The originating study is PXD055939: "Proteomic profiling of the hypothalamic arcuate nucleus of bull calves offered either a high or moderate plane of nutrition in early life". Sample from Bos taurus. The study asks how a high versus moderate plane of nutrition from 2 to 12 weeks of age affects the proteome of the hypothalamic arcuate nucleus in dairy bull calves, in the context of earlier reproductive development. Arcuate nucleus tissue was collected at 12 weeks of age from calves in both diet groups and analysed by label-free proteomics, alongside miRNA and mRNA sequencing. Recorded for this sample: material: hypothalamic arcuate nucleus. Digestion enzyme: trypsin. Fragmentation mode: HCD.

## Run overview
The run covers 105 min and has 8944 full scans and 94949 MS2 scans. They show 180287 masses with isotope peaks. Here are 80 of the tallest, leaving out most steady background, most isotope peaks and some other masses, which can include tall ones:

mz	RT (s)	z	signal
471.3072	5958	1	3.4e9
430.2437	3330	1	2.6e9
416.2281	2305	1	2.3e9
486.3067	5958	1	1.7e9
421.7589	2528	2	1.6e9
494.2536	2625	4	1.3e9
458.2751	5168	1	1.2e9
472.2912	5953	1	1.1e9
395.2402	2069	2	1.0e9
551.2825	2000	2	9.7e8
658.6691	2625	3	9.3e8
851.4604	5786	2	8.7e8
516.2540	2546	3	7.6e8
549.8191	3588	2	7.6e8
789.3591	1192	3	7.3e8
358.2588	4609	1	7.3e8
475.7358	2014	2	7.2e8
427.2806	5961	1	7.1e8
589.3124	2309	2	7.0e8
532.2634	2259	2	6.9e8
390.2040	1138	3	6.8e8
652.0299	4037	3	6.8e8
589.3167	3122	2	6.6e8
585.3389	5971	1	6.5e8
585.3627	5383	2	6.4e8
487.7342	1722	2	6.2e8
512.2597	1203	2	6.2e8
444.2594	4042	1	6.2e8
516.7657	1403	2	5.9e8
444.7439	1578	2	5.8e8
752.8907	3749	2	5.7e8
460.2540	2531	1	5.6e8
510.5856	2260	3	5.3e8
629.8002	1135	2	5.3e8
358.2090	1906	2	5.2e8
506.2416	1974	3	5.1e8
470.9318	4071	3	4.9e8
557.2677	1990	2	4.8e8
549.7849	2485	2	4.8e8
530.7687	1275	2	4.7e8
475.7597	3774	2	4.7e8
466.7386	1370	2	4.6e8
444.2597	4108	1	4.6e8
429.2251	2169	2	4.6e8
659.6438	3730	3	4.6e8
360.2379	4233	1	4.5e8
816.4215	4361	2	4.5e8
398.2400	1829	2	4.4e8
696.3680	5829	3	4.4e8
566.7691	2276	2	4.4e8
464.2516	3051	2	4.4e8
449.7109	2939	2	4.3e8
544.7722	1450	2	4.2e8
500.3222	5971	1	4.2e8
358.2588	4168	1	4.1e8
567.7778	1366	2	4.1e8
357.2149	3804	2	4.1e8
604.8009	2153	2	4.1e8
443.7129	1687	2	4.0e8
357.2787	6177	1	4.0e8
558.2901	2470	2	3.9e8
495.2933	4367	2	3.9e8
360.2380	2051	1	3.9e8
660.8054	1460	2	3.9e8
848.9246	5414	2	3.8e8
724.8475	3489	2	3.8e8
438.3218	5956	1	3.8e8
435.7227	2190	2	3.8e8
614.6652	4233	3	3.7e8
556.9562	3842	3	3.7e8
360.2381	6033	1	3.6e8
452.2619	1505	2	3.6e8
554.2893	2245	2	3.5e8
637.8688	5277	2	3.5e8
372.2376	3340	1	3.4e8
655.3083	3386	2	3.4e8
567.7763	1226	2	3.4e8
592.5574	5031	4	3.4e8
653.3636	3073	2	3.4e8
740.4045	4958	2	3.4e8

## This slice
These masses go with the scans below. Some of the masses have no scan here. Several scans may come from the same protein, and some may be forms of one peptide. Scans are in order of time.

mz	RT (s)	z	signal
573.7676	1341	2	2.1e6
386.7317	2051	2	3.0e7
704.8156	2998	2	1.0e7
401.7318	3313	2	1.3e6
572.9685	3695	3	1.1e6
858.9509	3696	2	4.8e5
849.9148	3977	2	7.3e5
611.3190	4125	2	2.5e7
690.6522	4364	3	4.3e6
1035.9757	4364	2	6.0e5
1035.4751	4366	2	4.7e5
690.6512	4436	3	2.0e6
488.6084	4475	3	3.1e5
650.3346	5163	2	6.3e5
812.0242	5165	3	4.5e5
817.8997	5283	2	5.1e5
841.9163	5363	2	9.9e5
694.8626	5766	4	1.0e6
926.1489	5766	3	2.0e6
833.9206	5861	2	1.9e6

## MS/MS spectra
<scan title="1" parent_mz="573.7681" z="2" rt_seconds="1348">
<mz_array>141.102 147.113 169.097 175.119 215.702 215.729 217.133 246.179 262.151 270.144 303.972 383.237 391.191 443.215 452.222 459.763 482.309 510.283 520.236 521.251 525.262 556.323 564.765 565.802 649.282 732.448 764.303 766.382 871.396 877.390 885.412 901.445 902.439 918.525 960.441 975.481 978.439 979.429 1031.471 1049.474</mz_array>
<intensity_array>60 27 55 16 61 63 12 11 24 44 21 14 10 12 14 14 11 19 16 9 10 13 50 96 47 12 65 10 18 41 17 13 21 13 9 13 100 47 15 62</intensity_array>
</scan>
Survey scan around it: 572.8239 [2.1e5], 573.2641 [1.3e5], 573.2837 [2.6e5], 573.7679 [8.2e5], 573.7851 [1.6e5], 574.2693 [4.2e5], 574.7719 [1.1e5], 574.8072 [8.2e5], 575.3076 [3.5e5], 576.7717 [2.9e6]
Candidate sequences:
- PATLDEEESR (confidence 0.99)
Protein: Calcitonin receptor-stimulating peptide 1 (CRSP1, Q75V95)
Peak identities: 175.119 y_1, 262.151 y_2, 391.191 y_3, 520.236 y_4, 649.282 y_5, 764.303 y_6, 877.390 y_7, 978.439 y_8, 1049.474 y_9, 169.097 b_2, 270.144 b_3, 1031.471 y_9-18, 141.102 a_2, 564.765 precursor-18^2

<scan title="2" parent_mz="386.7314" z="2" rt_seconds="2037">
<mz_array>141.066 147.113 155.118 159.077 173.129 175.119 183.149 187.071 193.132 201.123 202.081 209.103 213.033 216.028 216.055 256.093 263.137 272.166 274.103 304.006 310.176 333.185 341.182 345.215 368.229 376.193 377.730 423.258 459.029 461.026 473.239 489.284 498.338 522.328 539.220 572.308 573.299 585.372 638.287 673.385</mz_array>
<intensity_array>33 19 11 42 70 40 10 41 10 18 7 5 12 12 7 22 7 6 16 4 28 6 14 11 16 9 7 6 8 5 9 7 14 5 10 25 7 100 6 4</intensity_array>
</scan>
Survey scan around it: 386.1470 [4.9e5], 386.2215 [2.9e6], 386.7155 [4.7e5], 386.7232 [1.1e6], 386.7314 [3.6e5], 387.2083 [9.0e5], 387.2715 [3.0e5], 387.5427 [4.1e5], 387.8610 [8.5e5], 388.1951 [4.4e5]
Candidate sequences:
- SNLLPTK (confidence 0.30)
- VKAEPTK (confidence 0.15)
More than one sequence is compatible with the scan.
Protein: Calcitonin receptor-stimulating peptide 1 (CRSP1, Q75V95), if the peptide is right
Peak identities for the leading candidate: 147.113 y_1, 345.215 y_3, 202.081 b_2, 377.730 precursor-18^2

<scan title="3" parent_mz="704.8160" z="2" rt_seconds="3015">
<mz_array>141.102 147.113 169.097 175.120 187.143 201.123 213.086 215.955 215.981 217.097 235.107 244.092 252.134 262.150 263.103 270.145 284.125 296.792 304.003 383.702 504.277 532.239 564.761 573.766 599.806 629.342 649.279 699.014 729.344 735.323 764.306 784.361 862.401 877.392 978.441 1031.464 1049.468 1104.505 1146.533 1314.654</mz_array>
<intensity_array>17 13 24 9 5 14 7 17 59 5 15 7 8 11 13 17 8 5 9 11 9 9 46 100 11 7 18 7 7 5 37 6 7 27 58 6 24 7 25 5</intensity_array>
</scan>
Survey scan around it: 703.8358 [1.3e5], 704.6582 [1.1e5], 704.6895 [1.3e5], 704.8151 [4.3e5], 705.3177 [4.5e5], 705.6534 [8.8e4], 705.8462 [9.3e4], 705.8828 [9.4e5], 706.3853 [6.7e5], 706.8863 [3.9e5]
Compared with scan 1, this peptide measures about 262.10 Da heavier. Recurring here: scan 1's y_1, y_2, y_5, y_6, y_7, y_8 and y_9. Shifted by that mass: that scan's b_3 to 532.239 (b_5 here).
Candidate sequences:
- FDPATLDEEESR (confidence 0.99)
Protein: Calcitonin receptor-stimulating peptide 1 (CRSP1, Q75V95)
Peak identities: 175.120 y_1, 262.150 y_2, 649.279 y_5, 764.306 y_6, 877.392 y_7, 978.441 y_8, 1049.468 y_9, 1146.533 y_10, 573.766 y_10^2, 263.103 b_2, 532.239 b_5, 1031.464 y_9-18, 564.761 y_10-18^2, 235.107 a_2, 141.102 int(PA-28), 169.097 int(PA), 213.086 int(DP), 252.134 int(PAT-18), 270.145 int(PAT), 284.125 int(DPA)

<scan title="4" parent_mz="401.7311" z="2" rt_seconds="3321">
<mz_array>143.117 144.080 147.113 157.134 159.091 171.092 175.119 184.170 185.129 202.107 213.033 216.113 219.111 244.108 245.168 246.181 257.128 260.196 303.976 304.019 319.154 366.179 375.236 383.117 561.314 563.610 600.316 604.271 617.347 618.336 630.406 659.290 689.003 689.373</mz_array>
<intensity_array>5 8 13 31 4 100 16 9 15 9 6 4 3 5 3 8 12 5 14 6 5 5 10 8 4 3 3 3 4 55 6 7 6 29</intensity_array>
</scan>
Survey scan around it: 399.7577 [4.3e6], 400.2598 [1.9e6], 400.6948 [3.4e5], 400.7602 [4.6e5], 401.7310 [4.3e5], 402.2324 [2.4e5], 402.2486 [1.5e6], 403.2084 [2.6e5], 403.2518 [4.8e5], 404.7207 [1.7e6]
Candidate sequences:
- LAGWLSR (confidence 0.99)
Protein: Calcitonin receptor-stimulating peptide 1 (CRSP1, Q75V95)
Peak identities: 175.119 y_1, 375.236 y_3, 561.314 y_4, 618.336 y_5, 689.373 y_6, 185.129 b_2, 157.134 a_2, 159.091 imm(W)

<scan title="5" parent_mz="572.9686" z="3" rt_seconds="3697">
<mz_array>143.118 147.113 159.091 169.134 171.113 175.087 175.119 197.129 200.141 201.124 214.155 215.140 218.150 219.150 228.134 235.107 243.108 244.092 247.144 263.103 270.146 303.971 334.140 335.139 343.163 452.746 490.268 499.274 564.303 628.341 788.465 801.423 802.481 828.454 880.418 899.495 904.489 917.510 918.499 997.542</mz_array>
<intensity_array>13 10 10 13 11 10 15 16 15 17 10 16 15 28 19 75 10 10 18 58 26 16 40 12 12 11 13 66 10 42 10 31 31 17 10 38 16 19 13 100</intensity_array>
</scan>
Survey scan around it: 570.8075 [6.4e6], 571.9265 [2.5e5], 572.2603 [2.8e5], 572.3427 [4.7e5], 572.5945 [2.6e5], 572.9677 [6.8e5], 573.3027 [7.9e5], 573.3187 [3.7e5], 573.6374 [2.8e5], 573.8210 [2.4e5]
Candidate sequences:
- DFAVSTVPVTSTSHLR (confidence 0.90)
Protein: Putative hydrolase DDAH2 (DDAH2, Q3SX44)
Peak identities: 175.119 y_1, 801.423 y_7, 997.542 y_9, 499.274 y_9^2, 263.103 b_2, 334.140 b_3, 490.268 y_9-18^2, 235.107 a_2, 143.118 int(AV-28), 169.134 int(VP-28), 171.113 int(AV), 197.129 int(VP), 201.124 int(TV)

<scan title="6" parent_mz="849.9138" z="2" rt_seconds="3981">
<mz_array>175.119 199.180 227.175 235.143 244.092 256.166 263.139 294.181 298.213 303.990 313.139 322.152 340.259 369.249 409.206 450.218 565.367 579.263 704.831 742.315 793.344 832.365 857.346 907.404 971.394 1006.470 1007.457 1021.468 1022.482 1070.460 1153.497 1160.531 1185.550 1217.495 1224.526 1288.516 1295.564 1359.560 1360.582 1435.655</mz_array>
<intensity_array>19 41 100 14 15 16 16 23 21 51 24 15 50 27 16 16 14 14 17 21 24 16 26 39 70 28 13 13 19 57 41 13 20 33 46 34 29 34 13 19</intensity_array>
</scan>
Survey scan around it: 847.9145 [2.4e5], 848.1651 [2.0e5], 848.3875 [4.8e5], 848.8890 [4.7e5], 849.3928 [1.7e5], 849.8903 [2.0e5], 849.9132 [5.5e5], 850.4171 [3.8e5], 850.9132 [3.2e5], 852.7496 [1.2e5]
Candidate sequences:
- LLLAAM[Oxidation]VNDYEQM[Oxidation]R (confidence 0.99)
Protein: Calcitonin receptor-stimulating peptide 1 (CRSP1, Q75V95)
Peak identities: 175.119 y_1, 322.152 y_2, 450.218 y_3, 579.263 y_4, 742.315 y_5, 857.346 y_6, 971.394 y_7, 1070.460 y_8, 1217.495 y_9, 1288.516 y_10, 1359.560 y_11, 227.175 b_2, 340.259 b_3, 793.344 y_6-64, 1153.497 y_9-64, 1224.526 y_10-64, 1295.564 y_11-64, 565.367 b_6-64, 199.180 a_2, 256.166 int(LAA), 298.213 int(LLA), 369.249 int(LLAA)

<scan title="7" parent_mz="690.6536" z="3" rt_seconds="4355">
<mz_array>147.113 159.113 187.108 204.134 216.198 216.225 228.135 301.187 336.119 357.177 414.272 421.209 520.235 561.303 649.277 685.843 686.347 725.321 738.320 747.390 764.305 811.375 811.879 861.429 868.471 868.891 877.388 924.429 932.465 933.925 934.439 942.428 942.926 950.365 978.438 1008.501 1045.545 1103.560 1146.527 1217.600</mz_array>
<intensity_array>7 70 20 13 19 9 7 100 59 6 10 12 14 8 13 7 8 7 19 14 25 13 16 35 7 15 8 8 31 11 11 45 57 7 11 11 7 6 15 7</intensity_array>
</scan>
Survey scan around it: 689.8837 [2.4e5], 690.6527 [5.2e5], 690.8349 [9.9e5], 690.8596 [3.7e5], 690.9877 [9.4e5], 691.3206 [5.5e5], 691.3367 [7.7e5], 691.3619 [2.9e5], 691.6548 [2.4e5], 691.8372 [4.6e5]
Compared with scan 3, this peptide measures about 661.32 Da heavier. Shared peaks include scan 3's y_5, y_6, y_7, y_8 and y_10. Moved by the same mass: that scan's b_2 to 924.429 (b_8 here).
Candidate sequences:
- SVFDGRFDPATLDEEESR (confidence 0.99)
Protein: Calcitonin receptor-stimulating peptide 1 (CRSP1, Q75V95)
Peak identities: 520.235 y_4, 649.277 y_5, 764.305 y_6, 877.388 y_7, 978.438 y_8, 1146.527 y_10, 811.375 y_14^2, 868.891 y_15^2, 942.428 y_16^2, 187.108 b_2, 924.429 b_8, 159.113 a_2, 811.879 y_14^2 iso1, 942.926 y_16^2 iso1
Probable second peptide in the scan: YGDLANWM[Oxidation]IPGK [z=2] - 147.113 y_1, 204.134 y_2, 301.187 y_3, 336.119 b_3, 414.272 y_4, 561.303 y_5, 747.390 y_6, 861.429 y_7, 932.465 y_8, 1045.545 y_9, 1217.600 y_11

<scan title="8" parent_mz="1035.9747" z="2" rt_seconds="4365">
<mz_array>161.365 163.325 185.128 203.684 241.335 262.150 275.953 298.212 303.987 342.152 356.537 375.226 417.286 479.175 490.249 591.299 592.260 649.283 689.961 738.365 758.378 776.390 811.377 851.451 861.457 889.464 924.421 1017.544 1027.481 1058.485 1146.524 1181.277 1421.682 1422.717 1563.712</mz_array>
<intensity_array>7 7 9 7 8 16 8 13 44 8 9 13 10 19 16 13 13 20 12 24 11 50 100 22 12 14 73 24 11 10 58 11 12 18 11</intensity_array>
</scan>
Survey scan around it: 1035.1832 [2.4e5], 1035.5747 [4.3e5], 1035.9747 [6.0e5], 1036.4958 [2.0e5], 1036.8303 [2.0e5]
Candidate sequences:
- SVFDGRFDPATLDEEESR as its M+1 isotope (confidence 0.60)
Protein: Calcitonin receptor-stimulating peptide 1 (CRSP1, Q75V95), if the peptide is right
Peak identities: 262.150 y_2, 649.283 y_5, 1146.524 y_10, 811.377 y_14^2, 924.421 b_8, 1421.682 b_13

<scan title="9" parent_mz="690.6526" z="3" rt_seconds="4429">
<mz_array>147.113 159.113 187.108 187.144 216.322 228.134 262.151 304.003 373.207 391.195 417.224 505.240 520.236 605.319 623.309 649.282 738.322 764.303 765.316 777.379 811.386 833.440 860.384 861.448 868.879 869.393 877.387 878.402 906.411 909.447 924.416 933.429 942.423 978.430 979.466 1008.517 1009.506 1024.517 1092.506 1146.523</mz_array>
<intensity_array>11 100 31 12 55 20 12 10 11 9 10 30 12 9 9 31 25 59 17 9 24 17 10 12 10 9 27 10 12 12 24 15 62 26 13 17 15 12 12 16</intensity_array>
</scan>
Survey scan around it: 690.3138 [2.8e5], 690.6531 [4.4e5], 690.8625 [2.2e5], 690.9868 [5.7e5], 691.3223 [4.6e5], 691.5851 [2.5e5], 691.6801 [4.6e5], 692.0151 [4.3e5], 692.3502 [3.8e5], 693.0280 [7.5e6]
The same precursor as scan 7. Recurring here: that scan's y_5, y_6, y_7, y_8, y_10, y_14^2, y_15^2 and y_16^2.
Candidate sequences:
- SVFDGRFDPATLDEEESR (confidence 0.99)
Protein: Calcitonin receptor-stimulating peptide 1 (CRSP1, Q75V95)
Peak identities: 262.151 y_2, 391.195 y_3, 520.236 y_4, 649.282 y_5, 764.303 y_6, 877.387 y_7, 978.430 y_8, 1146.523 y_10, 811.386 y_14^2, 868.879 y_15^2, 942.423 y_16^2, 187.108 b_2, 924.416 b_8, 1092.506 b_10, 860.384 y_15-17^2, 933.429 y_16-18^2, 906.411 b_8-18, 159.113 a_2

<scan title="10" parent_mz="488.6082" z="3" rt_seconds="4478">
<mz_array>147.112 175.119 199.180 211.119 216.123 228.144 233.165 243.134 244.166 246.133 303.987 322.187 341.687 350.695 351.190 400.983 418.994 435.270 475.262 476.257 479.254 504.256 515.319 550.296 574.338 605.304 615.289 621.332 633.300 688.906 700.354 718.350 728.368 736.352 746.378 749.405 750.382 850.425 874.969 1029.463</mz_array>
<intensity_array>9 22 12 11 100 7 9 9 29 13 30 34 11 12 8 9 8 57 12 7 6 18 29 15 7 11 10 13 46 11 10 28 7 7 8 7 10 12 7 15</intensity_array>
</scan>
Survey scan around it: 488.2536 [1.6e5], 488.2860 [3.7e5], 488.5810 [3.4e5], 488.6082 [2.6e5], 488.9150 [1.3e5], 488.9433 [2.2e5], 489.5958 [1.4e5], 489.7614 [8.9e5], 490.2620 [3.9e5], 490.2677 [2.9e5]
Candidate sequences:
- ELHLVEEVSALPK (confidence 0.90)
Protein: PDZ domain-containing protein 8 (PDZD8, E1BPC2)
Peak identities: 147.112 y_1, 244.166 y_2, 515.319 y_5, 243.134 b_2, 850.425 b_7, 475.262 b_8^2, 574.338 b_5-18

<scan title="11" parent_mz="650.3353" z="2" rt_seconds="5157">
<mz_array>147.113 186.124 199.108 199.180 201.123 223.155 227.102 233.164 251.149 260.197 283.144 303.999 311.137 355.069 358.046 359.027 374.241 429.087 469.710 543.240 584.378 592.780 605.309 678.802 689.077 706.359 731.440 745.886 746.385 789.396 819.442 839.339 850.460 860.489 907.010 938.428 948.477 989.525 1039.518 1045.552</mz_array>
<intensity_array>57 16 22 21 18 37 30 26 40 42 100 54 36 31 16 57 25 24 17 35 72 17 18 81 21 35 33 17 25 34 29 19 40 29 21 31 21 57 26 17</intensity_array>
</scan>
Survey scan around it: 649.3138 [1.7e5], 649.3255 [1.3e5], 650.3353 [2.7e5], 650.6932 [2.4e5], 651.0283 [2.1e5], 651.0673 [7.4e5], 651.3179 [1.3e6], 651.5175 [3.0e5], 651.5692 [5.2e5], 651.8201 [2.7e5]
Candidate sequences:
- FYEEFPINLK (confidence 0.99)
Protein: N-acetylgalactosamine-6-sulfatase (GALNS, A0AAA9U1E9)
Peak identities: 147.113 y_1, 260.197 y_2, 374.241 y_3, 584.378 y_5, 731.440 y_6, 860.489 y_7, 989.525 y_8, 311.137 b_2, 283.144 a_2

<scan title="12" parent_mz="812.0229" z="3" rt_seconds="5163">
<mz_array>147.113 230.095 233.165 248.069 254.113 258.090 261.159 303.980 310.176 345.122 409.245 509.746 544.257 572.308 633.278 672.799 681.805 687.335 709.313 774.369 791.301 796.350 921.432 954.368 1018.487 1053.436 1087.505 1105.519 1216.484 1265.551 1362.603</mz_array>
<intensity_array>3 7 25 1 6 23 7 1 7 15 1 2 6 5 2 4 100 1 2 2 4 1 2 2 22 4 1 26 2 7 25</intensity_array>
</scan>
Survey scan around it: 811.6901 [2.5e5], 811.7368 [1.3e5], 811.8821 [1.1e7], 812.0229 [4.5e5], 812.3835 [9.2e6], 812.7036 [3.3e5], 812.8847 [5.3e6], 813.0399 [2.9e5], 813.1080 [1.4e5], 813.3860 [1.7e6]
Candidate sequences: unassigned
Some peaks fit a peptide that may have been co-isolated: FIPC[Carbamidomethyl]SPFSDYVYK [z=2] - 147.113 y_1, 261.159 b_2, 310.176 y_2, 409.245 y_3, 572.308 y_4, 687.335 y_5, 774.369 y_6, 921.432 y_7, 1018.487 y_8, 1105.519 y_9, 1265.551 y_10, 1362.603 y_11

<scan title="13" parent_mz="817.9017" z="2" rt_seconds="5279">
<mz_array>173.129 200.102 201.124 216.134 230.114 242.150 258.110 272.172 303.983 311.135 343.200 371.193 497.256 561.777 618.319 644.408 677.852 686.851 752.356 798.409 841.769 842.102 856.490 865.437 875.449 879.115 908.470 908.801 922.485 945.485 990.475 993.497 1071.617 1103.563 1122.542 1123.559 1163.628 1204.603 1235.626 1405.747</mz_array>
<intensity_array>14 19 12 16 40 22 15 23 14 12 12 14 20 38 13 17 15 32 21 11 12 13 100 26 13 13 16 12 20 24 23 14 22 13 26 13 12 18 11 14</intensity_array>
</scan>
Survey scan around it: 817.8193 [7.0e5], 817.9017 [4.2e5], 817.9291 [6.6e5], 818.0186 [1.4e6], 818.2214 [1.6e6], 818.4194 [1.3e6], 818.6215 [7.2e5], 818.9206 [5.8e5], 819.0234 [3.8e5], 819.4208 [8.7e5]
Against scan 3, the neutral mass is about 226.17 Da heavier. Shifted by that mass, divided by the ion's charge: scan 3's y_5 to 875.449 (y_7 here), y_6 to 990.475 (y_8 here), y_7 to 1103.563 (y_9 here), y_8 to 1204.603 (y_10 here), y_10^2 to 686.851 (y_12^2 here).
Candidate sequences:
- FDPATLDEEESRLL (confidence 0.90)
Protein: Calcitonin receptor-stimulating peptide 1 (CRSP1, Q75V95)
Peak identities: 875.449 y_7, 990.475 y_8, 1103.563 y_9, 1204.603 y_10, 686.851 y_12^2, 752.356 b_13^2, 677.852 y_12-18^2

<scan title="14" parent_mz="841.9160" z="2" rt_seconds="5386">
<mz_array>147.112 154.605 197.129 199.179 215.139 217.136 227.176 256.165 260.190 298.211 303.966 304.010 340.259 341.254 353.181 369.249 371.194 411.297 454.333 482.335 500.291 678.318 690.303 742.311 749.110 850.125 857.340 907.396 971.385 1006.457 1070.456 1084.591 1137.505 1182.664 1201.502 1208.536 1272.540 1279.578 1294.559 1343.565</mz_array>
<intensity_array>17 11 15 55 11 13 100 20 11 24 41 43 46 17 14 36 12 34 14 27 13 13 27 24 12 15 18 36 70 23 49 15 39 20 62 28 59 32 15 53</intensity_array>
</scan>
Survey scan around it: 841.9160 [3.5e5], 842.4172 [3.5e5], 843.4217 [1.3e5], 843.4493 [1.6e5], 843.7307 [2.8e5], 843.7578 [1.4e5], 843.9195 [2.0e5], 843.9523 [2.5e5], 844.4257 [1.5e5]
Compared with scan 6, this peptide measures about 16.00 Da lighter. The peaks in common include scan 6's b_2, b_3, y_5, y_6, y_7 and y_8. Moved by the same mass: that scan's y_9 to 1201.502, y_10 to 1272.540, y_11 to 1343.565.
Candidate sequences:
- LLLAAMVNDYEQM[Oxidation]R (confidence 0.99)
Protein: Calcitonin receptor-stimulating peptide 1 (CRSP1, Q75V95)
Peak identities: 742.311 y_5, 857.340 y_6, 971.385 y_7, 1070.456 y_8, 1201.502 y_9, 1272.540 y_10, 1343.565 y_11, 227.176 b_2, 340.259 b_3, 411.297 b_4, 482.335 b_5, 678.318 y_5-64, 907.396 y_7-64, 1006.457 y_8-64, 1137.505 y_9-64, 1208.536 y_10-64, 1279.578 y_11-64, 199.179 a_2, 256.165 int(LAA), 298.211 int(LLA), 369.249 int(LLAA)

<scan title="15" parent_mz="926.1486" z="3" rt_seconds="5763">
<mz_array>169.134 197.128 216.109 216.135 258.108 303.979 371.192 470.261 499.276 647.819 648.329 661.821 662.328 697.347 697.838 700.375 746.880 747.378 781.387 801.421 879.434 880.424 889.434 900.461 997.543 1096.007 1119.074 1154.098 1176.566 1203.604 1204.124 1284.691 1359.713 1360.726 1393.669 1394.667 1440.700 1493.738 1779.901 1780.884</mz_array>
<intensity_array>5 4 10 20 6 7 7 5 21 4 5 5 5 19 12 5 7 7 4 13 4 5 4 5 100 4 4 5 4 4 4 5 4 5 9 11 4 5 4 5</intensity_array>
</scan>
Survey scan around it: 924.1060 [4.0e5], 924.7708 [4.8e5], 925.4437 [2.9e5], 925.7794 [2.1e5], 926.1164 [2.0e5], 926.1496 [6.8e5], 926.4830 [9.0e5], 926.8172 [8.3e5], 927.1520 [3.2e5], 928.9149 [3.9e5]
Against scan 5, this peptide measures about 1059.54 Da heavier. The peaks in common include scan 5's y_7, y_9 and y_9^2. Moved by the same mass: scan 5's b_3 to 1393.669 (b_13 here).
Candidate sequences:
- GAEIVADTFRDFAVSTVPVTSTSHLR (confidence 0.90)
Protein: Putative hydrolase DDAH2 (DDAH2, Q3SX44)
Peak identities: 700.375 y_6, 801.421 y_7, 997.543 y_9, 499.276 y_9^2, 1284.691 y_12, 1154.098 y_21^2, 258.108 b_3, 371.192 b_4, 470.261 b_5, 661.821 b_12^2, 1393.669 b_13, 697.347 b_13^2, 746.880 b_14^2, 1779.901 b_17, 781.387 b_15-18^2, 169.134 int(VP-28), 197.128 int(VP), 662.328 b_12^2 iso1, 747.378 b_14^2 iso1, 1394.667 b_13 iso1

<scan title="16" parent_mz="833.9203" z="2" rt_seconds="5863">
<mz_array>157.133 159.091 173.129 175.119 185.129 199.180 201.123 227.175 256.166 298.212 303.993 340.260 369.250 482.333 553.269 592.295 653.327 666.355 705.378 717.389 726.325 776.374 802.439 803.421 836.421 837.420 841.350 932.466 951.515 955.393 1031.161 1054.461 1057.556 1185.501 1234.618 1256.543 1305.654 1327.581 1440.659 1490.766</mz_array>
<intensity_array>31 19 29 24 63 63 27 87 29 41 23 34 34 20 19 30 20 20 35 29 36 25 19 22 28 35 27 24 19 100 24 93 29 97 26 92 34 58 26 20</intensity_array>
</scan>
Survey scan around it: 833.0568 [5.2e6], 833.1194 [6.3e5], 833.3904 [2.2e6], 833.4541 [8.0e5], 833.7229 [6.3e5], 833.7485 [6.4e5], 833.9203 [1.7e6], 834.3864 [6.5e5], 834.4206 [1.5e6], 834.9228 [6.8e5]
Against scan 14, this peptide measures about 15.99 Da lighter. Recurring here: that scan's b_2, b_3 and b_5. Shifted by that mass: scan 14's y_5 to 726.325, y_6 to 841.350, y_7 to 955.393, y_8 to 1054.461, y_9 to 1185.501.
Candidate sequences:
- LLLAAMVNDYEQMR (confidence 0.99)
Protein: Calcitonin receptor-stimulating peptide 1 (CRSP1, Q75V95)
Peak identities: 175.119 y_1, 726.325 y_5, 841.350 y_6, 955.393 y_7, 1054.461 y_8, 1185.501 y_9, 1256.543 y_10, 1327.581 y_11, 1440.659 y_12, 227.175 b_2, 340.260 b_3, 482.333 b_5, 199.180 a_2, 256.166 int(LAA), 369.250 int(LLAA)
Probable second peptide in the scan: LALSPDAQVLALASGSSIHLYNTR [z=3] - 185.129 b_2, 298.212 b_3, 553.269 y_4, 666.355 y_5, 803.421 y_6, 1234.618 y_11, 1305.654 y_12

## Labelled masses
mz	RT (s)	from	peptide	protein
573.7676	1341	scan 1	PATLDEEESR	CRSP1
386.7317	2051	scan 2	SNLLPTK (only a guess)	CRSP1, if the peptide is right
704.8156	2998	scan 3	FDPATLDEEESR	CRSP1
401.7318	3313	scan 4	LAGWLSR	CRSP1
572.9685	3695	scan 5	DFAVSTVPVTSTSHLR	DDAH2
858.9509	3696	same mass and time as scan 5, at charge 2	DFAVSTVPVTSTSHLR	DDAH2
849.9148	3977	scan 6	LLLAAM[Oxidation]VNDYEQM[Oxidation]R	CRSP1
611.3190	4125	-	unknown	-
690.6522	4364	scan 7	SVFDGRFDPATLDEEESR	CRSP1
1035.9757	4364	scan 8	SVFDGRFDPATLDEEESR as its M+1 isotope (uncertain)	CRSP1, if the peptide is right
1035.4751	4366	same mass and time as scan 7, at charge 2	SVFDGRFDPATLDEEESR	CRSP1
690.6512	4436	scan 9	SVFDGRFDPATLDEEESR	CRSP1
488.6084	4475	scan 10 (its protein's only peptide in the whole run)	ELHLVEEVSALPK	PDZD8 (rests on one peptide)
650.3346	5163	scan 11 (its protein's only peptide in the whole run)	FYEEFPINLK	GALNS (rests on one peptide)
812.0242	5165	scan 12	unknown	-
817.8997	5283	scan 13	FDPATLDEEESRLL	CRSP1
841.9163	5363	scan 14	LLLAAMVNDYEQM[Oxidation]R	CRSP1
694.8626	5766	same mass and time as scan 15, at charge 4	GAEIVADTFRDFAVSTVPVTSTSHLR	DDAH2
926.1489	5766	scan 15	GAEIVADTFRDFAVSTVPVTSTSHLR	DDAH2
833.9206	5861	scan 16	LLLAAMVNDYEQMR	CRSP1

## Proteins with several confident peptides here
- Scans 1, 3, 4, 6, 7, 9, 13, 14 and 16: 6 peptides of Calcitonin receptor-stimulating peptide 1 (CRSP1, Q75V95). These scans cover residues 30-61 and 91-97 of its 125 residues. Scans 2 and 8 may belong here too.
- Scans 5 and 15: 2 peptides of Putative hydrolase DDAH2 (DDAH2, Q3SX44). These scans cover residues 148-173 of its 285 residues.